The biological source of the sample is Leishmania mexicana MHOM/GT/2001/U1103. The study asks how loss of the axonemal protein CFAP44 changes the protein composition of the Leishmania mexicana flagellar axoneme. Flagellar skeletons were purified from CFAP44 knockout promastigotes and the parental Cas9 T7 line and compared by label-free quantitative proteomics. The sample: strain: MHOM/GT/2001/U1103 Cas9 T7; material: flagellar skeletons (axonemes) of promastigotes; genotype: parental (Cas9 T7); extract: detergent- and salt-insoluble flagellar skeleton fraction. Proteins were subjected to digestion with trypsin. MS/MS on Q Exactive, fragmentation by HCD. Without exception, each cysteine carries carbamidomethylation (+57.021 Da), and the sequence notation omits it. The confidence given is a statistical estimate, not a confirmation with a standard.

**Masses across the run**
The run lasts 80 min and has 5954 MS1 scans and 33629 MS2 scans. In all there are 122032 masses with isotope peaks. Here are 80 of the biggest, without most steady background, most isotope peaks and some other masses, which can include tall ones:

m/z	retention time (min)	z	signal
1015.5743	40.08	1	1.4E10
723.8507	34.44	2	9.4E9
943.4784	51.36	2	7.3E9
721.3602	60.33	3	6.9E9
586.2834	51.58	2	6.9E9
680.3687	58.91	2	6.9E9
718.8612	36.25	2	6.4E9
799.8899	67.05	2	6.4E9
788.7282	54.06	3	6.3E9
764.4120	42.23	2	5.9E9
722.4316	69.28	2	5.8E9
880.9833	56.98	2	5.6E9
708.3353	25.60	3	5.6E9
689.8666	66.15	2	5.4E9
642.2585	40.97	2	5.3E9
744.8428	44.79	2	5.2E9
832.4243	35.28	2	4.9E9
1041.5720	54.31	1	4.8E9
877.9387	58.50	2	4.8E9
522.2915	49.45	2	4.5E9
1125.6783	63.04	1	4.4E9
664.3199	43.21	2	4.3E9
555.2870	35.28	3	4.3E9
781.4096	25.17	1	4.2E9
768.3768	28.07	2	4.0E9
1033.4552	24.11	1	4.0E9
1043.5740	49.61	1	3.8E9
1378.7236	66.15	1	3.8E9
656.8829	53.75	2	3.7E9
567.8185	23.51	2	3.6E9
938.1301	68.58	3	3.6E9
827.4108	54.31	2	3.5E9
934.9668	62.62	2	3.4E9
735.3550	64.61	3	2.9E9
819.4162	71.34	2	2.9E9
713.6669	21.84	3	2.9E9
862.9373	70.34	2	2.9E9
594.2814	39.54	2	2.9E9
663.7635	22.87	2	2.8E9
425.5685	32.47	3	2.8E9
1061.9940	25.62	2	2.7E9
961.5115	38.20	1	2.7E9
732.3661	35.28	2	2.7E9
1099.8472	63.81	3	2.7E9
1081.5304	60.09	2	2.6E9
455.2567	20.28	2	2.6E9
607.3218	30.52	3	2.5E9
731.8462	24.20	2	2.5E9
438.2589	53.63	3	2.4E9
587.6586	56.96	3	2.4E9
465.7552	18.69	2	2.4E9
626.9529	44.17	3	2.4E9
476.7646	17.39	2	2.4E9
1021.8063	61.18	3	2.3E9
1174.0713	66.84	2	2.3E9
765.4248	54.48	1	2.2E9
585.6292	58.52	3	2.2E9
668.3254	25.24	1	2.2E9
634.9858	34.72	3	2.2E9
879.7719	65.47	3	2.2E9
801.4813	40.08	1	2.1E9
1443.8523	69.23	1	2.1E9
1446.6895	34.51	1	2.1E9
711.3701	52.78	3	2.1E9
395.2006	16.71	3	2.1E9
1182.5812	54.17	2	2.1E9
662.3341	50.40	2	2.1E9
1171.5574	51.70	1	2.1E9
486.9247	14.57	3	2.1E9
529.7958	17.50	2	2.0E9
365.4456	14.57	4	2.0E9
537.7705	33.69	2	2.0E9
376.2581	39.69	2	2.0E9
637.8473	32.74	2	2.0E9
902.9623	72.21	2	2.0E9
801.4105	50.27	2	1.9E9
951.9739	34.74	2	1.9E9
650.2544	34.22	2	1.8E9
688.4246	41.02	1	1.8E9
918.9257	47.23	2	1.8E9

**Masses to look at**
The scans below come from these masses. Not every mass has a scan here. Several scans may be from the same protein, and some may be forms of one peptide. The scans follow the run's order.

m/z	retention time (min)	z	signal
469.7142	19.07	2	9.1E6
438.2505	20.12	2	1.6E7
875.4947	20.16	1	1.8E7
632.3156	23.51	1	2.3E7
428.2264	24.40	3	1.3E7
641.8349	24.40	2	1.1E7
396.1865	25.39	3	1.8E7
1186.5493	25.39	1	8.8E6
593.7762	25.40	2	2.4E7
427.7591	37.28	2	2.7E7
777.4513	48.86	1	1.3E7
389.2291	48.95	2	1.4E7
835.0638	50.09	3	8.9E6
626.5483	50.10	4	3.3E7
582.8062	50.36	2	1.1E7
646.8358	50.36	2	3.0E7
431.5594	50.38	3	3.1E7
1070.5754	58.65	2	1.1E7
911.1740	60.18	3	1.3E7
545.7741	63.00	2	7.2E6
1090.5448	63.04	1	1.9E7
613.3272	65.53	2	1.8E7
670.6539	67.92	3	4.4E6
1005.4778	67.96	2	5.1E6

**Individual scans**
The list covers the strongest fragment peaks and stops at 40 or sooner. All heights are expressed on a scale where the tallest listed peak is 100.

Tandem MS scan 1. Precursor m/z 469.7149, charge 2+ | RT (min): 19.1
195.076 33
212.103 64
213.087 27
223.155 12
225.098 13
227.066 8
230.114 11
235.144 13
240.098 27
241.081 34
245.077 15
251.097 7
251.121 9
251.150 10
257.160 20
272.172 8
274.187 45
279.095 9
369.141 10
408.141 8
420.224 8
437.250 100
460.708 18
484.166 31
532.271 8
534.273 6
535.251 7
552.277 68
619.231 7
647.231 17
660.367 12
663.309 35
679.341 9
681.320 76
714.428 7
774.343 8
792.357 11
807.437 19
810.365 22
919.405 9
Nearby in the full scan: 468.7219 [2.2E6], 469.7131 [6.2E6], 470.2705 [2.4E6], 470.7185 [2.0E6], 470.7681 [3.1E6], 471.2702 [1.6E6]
Fragment assignments: internal ED-H2O = 227.07; a2 = 230.11; b2-H2O = 240.10; b2-NH3 = 241.08; internal ED = 245.08; y2-NH3 = 257.16; y2 = 274.19; internal DY = 279.10; b3-H2O = 369.14; internal EDY = 408.14; y3-NH3 = 420.22; y3 = 437.25; precursor-H2O++ = 460.71; b4-H2O = 484.17; y4-NH3 = 535.25; y4 = 552.28; b5-H2O = 647.23; y5-H2O = 663.31; y5 = 681.32; y6-H2O = 792.36; y6 = 810.37
Suggested sequence: QEEDYVR - 99%

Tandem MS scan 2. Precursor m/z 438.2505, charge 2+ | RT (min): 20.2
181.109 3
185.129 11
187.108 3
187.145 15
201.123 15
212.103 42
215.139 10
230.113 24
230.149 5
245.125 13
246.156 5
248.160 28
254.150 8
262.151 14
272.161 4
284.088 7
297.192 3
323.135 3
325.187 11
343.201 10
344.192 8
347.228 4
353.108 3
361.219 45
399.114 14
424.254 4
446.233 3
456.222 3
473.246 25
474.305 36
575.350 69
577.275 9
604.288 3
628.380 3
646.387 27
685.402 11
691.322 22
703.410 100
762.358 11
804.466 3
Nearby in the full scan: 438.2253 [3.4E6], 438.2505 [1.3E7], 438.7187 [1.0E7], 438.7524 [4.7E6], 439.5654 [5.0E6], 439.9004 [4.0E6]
Fragment assignments: internal VS = 187.11; internal TI-CO = 187.15; b3-H2O = 212.10; internal TI = 215.14; b3 = 230.11; y2-NH3 = 245.13; y2 = 262.15; y7-H2O++ = 343.20; y3-NH3 = 344.19; y3 = 361.22; y4 = 474.31; y5 = 575.35; y6-H2O = 628.38; y6 = 646.39; y7-H2O = 685.40; y7 = 703.41; y8 = 804.47
Suggested sequence: ATGATIVSR - 99%
Likely interfering peptide: IASMPSGGR (2+, m/z 438.22): b2 = 185.13; b3 = 272.16; y5 = 473.25; y6 = 604.29; y7 = 691.32; y8 = 762.36

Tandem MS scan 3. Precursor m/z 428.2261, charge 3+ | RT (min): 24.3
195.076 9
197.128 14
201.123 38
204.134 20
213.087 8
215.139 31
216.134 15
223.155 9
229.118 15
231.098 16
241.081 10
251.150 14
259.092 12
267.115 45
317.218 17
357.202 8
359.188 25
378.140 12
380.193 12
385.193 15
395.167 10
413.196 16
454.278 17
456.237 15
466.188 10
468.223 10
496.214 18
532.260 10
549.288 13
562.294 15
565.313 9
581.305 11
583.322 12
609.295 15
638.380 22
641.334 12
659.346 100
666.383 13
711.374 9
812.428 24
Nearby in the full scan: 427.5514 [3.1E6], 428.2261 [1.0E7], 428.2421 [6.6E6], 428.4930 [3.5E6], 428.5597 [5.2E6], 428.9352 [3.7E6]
Fragment assignments: a2 = 201.12; y2 = 204.13; b2 = 229.12; y3 = 317.22; internal EHI = 380.19; internal QEH = 395.17; y4 = 454.28; internal TQEH = 496.21; y5-H2O = 565.31; y5 = 583.32; y6 = 711.37; y7 = 812.43
Suggested sequence: VEELTQEHIGK - 99%
Likely interfering peptide: AMRPPLVASKPTASQR (4+, m/z 428.24): b3 = 359.19; b4 = 456.24; y5 = 562.29; y6 = 659.35

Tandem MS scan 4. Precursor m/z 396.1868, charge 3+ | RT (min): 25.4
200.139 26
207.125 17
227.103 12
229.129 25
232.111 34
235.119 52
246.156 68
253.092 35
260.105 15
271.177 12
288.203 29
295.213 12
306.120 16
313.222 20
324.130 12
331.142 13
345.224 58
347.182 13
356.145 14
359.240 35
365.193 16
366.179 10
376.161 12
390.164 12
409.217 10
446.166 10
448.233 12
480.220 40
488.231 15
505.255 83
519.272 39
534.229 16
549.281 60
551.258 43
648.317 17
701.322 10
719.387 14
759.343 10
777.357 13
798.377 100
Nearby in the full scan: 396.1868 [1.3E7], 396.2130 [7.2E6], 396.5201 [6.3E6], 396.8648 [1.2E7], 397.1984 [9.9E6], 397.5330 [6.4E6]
Fragment assignments: a2 = 200.14; y2-NH3 = 229.13; y2 = 246.16; internal HDA = 324.13; internal CVA = 331.14; y3 = 345.22; b3-H2O = 347.18; b3 = 365.19; internal LHD = 366.18; b4 = 480.22; y4-NH3 = 488.23; y4 = 505.26; b5-NH3 = 534.23; b5 = 551.26
Suggested sequence: NLHDAMCVAR - 99%

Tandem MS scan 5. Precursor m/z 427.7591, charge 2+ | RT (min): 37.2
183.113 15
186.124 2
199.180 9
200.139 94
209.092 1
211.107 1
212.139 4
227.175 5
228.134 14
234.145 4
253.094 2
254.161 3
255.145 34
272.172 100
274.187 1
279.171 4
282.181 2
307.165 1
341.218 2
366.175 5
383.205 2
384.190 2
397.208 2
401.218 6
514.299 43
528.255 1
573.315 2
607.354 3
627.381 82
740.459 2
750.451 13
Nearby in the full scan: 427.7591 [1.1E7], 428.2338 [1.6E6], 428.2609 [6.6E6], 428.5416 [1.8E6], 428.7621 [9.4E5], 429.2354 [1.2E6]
Fragment assignments: internal II-CO = 199.18; a2 = 200.14; b2-NH3 = 211.11; internal II = 227.18; b2 = 228.13; y2-H2O = 254.16; y2-NH3 = 255.15; y2 = 272.17; b3 = 341.22; y3-H2O = 383.21; y3-NH3 = 384.19; y3 = 401.22; y4 = 514.30; y5 = 627.38; y6 = 740.46
Suggested sequence: NIILEPR - 99%

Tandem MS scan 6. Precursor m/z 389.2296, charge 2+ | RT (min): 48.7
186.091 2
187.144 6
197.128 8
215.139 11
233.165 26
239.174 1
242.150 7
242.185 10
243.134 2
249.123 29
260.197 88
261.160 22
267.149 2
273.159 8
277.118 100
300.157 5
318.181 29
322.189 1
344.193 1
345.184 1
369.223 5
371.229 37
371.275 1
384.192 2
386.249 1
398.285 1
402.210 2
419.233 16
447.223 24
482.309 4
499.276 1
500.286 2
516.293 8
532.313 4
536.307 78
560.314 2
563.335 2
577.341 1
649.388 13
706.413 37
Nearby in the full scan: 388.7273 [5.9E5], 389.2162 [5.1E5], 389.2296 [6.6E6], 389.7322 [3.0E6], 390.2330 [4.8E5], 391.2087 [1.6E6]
Fragment assignments: internal EI-CO = 215.14; internal LF-CO = 233.17; b3 = 242.15; y2-H2O = 242.19; internal EI = 243.13; internal FE-CO = 249.12; y2 = 260.20; internal LF = 261.16; internal FE = 277.12; internal GLF = 318.18; y3-H2O = 371.23; internal GLFE = 447.22; y4 = 536.31; y5 = 649.39; y6 = 706.41
Suggested sequence: AGLFEIK - 90%

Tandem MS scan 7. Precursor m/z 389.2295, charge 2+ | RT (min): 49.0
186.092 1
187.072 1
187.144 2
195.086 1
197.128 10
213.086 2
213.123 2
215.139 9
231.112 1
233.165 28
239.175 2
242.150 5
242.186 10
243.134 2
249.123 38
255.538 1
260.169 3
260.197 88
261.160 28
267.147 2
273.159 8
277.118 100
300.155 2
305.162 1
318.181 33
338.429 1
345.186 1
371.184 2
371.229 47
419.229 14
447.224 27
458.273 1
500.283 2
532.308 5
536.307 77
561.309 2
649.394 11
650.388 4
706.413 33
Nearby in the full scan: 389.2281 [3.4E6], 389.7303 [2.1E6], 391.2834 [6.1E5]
The same precursor as scan 6 and at about the same time. Shared peaks include that scan's b3, y2, y4, y5 and y6.
Fragment assignments: internal EI-CO = 215.14; internal LF-CO = 233.17; b3 = 242.15; y2-H2O = 242.19; internal EI = 243.13; internal FE-CO = 249.12; y2 = 260.20; internal LF = 261.16; internal FE = 277.12; internal GLF = 318.18; y3-H2O = 371.23; internal GLFE = 447.22; y4 = 536.31; y5 = 649.39; y6 = 706.41
Suggested sequence: AGLFEIK - 95%

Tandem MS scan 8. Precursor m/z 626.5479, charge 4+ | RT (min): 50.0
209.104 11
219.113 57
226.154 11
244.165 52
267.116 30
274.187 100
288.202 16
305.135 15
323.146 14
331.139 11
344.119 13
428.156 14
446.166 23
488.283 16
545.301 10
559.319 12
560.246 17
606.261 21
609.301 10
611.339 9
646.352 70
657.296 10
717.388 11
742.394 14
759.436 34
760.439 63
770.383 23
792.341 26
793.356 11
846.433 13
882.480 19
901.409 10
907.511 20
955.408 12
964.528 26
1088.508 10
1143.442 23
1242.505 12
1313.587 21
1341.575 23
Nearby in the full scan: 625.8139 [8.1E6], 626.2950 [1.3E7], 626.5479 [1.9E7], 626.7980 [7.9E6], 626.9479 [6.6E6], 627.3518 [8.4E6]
Fragment assignments: b2 = 209.10; y2 = 274.19; b3-H2O = 305.14; b3 = 323.15; y4 = 488.28; b6 = 606.26; b7 = 792.34; y8 = 882.48; b8 = 955.41
Suggested sequence: HANPEGWYWGIDGHSGHIVDVR with an M+1 precursor - 90%

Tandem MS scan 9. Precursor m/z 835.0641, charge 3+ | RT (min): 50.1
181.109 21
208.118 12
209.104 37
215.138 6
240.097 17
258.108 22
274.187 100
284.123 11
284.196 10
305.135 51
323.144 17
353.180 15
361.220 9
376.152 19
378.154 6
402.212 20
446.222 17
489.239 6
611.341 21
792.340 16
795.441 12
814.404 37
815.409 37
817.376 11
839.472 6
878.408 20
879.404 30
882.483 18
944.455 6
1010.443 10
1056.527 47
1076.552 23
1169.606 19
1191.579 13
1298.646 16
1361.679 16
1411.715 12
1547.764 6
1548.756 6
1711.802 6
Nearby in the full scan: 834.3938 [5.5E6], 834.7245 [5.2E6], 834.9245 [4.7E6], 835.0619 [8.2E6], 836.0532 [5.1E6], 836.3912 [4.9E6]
Fragment assignments: a2 = 181.11; b2 = 209.10; y2 = 274.19; internal PEG = 284.12; b3-H2O = 305.14; b3 = 323.14; b7 = 792.34; y7 = 795.44; y8 = 882.48; y10 = 1076.55; y11 = 1191.58; y13 = 1361.68; y14 = 1547.76; y14 isotope = 1548.76
Suggested sequence: HANPEGWYWGIDGHSGHIVDVR with an M+1 precursor - 90%

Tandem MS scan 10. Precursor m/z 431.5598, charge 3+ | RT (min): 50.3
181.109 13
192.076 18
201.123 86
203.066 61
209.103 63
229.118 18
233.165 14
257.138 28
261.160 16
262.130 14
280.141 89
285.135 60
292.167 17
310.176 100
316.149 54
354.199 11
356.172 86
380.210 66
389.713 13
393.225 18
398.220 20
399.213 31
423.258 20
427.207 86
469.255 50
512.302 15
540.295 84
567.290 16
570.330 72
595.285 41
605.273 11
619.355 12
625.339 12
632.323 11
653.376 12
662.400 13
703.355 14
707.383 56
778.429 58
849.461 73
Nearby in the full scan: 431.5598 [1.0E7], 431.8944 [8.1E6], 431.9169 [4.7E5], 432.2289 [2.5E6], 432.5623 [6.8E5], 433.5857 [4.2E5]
Fragment assignments: internal AAH = 280.14; y2-H2O = 292.17; y2 = 310.18; internal SDL = 316.15; y5++ = 354.20; internal AHF = 356.17; y6++ = 389.71; internal LAAH = 393.23; internal HFL = 398.22; y3 = 423.26; internal AAHF = 427.21; internal AHFL = 469.26; y4 = 570.33; y5 = 707.38; y6 = 778.43; y7 = 849.46
Suggested sequence: GASDLAAHFLYK - 99%

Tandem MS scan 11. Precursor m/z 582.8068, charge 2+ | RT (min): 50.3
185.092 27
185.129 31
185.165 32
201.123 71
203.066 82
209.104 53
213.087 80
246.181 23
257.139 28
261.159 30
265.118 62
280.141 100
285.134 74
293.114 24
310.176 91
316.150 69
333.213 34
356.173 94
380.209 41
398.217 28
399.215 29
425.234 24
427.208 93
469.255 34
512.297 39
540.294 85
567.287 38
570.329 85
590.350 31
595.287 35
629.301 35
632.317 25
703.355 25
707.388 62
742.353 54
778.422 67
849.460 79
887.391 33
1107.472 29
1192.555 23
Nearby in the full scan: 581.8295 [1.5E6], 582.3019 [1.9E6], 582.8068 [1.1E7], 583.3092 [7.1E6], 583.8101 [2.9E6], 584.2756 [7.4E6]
Relative to scan 10, this peptide measures about 128.06 Da lighter. The two peak together, so the shorter may have broken off the longer in the ion source. Recurring here: that scan's y2, y4, y5, y6 and y7.
Fragment assignments: b2 = 203.07; internal AAH = 280.14; y2 = 310.18; b3 = 316.15; internal AHF = 356.17; internal HFL = 398.22; y7++ = 425.23; internal AAHF = 427.21; internal AHFL = 469.26; a6 = 567.29; y4 = 570.33; b6 = 595.29; y5 = 707.39; b7 = 742.35; y6 = 778.42; y7 = 849.46
Suggested sequence: SDLAAHFLYK - 99%

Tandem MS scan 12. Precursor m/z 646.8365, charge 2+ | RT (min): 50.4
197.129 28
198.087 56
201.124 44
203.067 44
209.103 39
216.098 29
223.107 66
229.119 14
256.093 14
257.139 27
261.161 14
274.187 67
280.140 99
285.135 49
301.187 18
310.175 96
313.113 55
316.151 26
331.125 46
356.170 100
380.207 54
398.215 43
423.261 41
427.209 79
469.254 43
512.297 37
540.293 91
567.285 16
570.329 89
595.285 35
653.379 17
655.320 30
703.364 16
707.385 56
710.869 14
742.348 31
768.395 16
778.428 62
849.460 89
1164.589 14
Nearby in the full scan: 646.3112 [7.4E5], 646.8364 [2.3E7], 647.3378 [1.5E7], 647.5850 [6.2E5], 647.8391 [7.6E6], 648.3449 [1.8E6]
The same neutral mass as scan 10, at another charge and at about the same time. Recurring here: that scan's y2, y3, y4, y5, y6 and y7.
Fragment assignments: b3-H2O = 198.09; b3 = 216.10; internal AAH = 280.14; y2 = 310.18; b4-H2O = 313.11; internal SDL = 316.15; b4 = 331.13; internal AHF = 356.17; internal HFL = 398.22; y3 = 423.26; internal AAHF = 427.21; internal AHFL = 469.25; y4 = 570.33; y5 = 707.39; y6 = 778.43; y7 = 849.46; y10 = 1164.59
Suggested sequence: GASDLAAHFLYK - 99%

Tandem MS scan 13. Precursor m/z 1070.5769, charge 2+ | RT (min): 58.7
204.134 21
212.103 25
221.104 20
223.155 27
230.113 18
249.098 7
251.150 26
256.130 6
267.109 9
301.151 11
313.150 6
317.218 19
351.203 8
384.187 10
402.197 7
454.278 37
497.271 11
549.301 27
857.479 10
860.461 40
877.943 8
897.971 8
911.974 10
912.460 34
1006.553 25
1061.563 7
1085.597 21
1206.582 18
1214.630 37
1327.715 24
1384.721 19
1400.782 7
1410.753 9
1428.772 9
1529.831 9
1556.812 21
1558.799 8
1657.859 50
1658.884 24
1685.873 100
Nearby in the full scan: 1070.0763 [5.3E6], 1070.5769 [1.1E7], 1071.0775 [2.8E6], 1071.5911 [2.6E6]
Fragment assignments: y2 = 204.13; b3-H2O = 212.10; internal HI-CO = 223.16; b3 = 230.11; internal EH-H2O = 249.10; internal HI = 251.15; internal EH = 267.11; b4 = 301.15; y3 = 317.22; b5-H2O = 384.19; b5 = 402.20; y4 = 454.28; b6-H2O = 497.27; b9 = 857.48; y15-H2O++ = 860.46; b17++ = 911.97; precursor-NH3++ = 1061.56; b11 = 1085.60; b12 = 1214.63; b13 = 1327.72; a14 = 1400.78; b14-H2O = 1410.75; b14 = 1428.77; b15 = 1556.81; b16 = 1685.87
Suggested sequence: ATGATIVSRVEELTQEHIGK with an M+1 precursor - 99%

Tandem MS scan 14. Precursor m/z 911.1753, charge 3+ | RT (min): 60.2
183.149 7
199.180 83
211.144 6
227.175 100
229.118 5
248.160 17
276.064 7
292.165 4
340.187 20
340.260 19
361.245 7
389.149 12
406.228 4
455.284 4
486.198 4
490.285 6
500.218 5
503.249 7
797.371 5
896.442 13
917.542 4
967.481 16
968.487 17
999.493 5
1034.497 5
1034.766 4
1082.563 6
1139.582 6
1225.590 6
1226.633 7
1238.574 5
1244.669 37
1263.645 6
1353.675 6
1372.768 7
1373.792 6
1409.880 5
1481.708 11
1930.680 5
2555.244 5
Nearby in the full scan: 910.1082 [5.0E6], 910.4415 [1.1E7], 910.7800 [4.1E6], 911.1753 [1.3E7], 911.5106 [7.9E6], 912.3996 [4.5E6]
Fragment assignments: internal PL-CO = 183.15; a2 = 199.18; internal PL = 211.14; b2 = 227.18; internal LD = 229.12; y2 = 248.16; internal DC = 276.06; internal YK = 292.17; internal PLE = 340.19; b3 = 340.26; y3 = 361.25; internal LDC = 389.15; internal LLLD = 455.28; internal LDCP = 486.20; y4 = 490.29; internal CPLE = 500.22; internal PLEY = 503.25; y19++ = 1139.58; y11 = 1244.67; y12 = 1372.77
Suggested sequence: ILLLDCPLEYKKPETTINVELTK with an M+1 precursor - 90%

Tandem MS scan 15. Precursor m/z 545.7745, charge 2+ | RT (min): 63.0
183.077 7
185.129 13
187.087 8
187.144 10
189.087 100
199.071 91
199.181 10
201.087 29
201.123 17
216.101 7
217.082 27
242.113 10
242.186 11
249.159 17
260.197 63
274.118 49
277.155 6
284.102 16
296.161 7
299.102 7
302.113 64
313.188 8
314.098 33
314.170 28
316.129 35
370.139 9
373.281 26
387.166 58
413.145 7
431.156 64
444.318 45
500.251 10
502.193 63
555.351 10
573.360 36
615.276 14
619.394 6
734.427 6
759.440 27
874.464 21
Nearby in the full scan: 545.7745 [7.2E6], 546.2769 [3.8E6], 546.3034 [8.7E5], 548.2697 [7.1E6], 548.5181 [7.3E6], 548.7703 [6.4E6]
Fragment assignments: internal EA-H2O = 183.08; internal AL = 185.13; a2 = 189.09; b2-H2O = 199.07; internal EA = 201.09; b2 = 217.08; y2-H2O = 242.19; y2 = 260.20; internal DW-CO = 274.12; internal EAL-H2O = 296.16; internal DW = 302.11; b3-H2O = 314.10; internal EAL = 314.17; internal WE = 316.13; y3 = 373.28; internal WEA = 387.17; internal DWE-H2O = 413.15; internal DWE = 431.16; y4 = 444.32; internal WEAL = 500.25; internal DWEA = 502.19; y5-H2O = 555.35; y5 = 573.36; y6 = 759.44; y7 = 874.46
Suggested sequence: DTDWEALLK - 99%

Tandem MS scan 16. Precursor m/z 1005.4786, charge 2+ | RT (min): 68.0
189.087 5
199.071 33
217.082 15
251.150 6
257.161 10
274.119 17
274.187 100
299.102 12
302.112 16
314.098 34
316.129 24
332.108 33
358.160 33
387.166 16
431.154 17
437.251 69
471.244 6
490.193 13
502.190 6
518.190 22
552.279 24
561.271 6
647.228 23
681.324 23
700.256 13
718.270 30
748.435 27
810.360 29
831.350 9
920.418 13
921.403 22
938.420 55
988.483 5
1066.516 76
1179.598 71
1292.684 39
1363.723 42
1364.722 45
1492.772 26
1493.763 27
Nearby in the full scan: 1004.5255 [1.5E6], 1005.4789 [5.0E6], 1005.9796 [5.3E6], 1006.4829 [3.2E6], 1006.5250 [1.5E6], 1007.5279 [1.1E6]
Compared with scan 15, this peptide measures about 919.41 Da heavier. Recurring here: that scan's b2. Shifted by that mass: that scan's y2 to 1179.60 (y9 here), y3 to 1292.68 (y10 here), y4 to 1363.72 (y11 here), y5 to 1492.77 (y12 here).
Fragment assignments: a2 = 189.09; b2-H2O = 199.07; b2 = 217.08; y2-NH3 = 257.16; internal DW-CO = 274.12; y2 = 274.19; internal DW = 302.11; b3-H2O = 314.10; internal WE = 316.13; b3 = 332.11; internal WEA = 387.17; internal DWE = 431.15; y3 = 437.25; a4 = 490.19; internal DWEA = 502.19; b4 = 518.19; y4 = 552.28; b5 = 647.23; y5 = 681.32; b6-H2O = 700.26; b6 = 718.27; y6 = 810.36; b7 = 831.35; y7-H2O = 920.42; y7-NH3 = 921.40; y7 = 938.42; y8 = 1066.52; y9 = 1179.60; y10 = 1292.68; y11 = 1363.72; y11 isotope = 1364.72; y12 = 1492.77; y12 isotope = 1493.76
Suggested sequence: DTDWEALLKQEEDYVR - 99%

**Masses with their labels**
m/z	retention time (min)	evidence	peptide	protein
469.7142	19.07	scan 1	QEEDYVR	T-complex protein 1 subunit gamma (E9AWE0)
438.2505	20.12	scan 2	ATGATIVSR	T-complex protein 1 subunit gamma (E9AWE0)
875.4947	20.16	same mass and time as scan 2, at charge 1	ATGATIVSR	T-complex protein 1 subunit gamma (E9AWE0)
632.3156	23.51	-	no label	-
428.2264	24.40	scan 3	VEELTQEHIGK	T-complex protein 1 subunit gamma (E9AWE0)
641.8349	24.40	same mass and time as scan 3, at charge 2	VEELTQEHIGK	T-complex protein 1 subunit gamma (E9AWE0)
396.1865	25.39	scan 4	NLHDAMCVAR	T-complex protein 1 subunit gamma (E9AWE0)
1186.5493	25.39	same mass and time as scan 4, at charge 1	NLHDAMCVAR	T-complex protein 1 subunit gamma (E9AWE0)
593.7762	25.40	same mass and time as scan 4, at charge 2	NLHDAMCVAR	T-complex protein 1 subunit gamma (E9AWE0)
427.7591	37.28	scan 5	NIILEPR	T-complex protein 1 subunit gamma (E9AWE0)
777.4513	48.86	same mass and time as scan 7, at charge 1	AGLFEIK	T-complex protein 1 subunit gamma (E9AWE0)
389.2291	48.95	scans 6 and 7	AGLFEIK	T-complex protein 1 subunit gamma (E9AWE0)
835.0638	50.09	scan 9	HANPEGWYWGIDGHSGHIVDVR with an M+1 precursor	T-complex protein 1 subunit gamma (E9AWE0)
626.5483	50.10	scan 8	HANPEGWYWGIDGHSGHIVDVR with an M+1 precursor	T-complex protein 1 subunit gamma (E9AWE0)
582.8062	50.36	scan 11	SDLAAHFLYK	T-complex protein 1 subunit gamma (E9AWE0)
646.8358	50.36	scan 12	GASDLAAHFLYK	T-complex protein 1 subunit gamma (E9AWE0)
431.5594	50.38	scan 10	GASDLAAHFLYK	T-complex protein 1 subunit gamma (E9AWE0)
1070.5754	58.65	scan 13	ATGATIVSRVEELTQEHIGK with an M+1 precursor	T-complex protein 1 subunit gamma (E9AWE0)
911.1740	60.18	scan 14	ILLLDCPLEYKKPETTINVELTK with an M+1 precursor	T-complex protein 1 subunit gamma (E9AWE0)
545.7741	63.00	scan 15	DTDWEALLK	T-complex protein 1 subunit gamma (E9AWE0)
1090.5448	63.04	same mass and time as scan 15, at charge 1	DTDWEALLK	T-complex protein 1 subunit gamma (E9AWE0)
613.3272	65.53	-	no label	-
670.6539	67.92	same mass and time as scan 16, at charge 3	DTDWEALLKQEEDYVR	T-complex protein 1 subunit gamma (E9AWE0)
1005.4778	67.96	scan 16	DTDWEALLKQEEDYVR	T-complex protein 1 subunit gamma (E9AWE0)

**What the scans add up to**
- Scans 1, 2, 3, 4, 5, 6, 7, 8, 9, 10, 11, 12, 13, 14, 15 and 16: 13 peptides of T-complex protein 1 subunit gamma (LMXM_23_1220, E9AWE0). These scans cover residues 240-278, 297-308, 328-354, 391-407 and 471-492 of its 551 residues.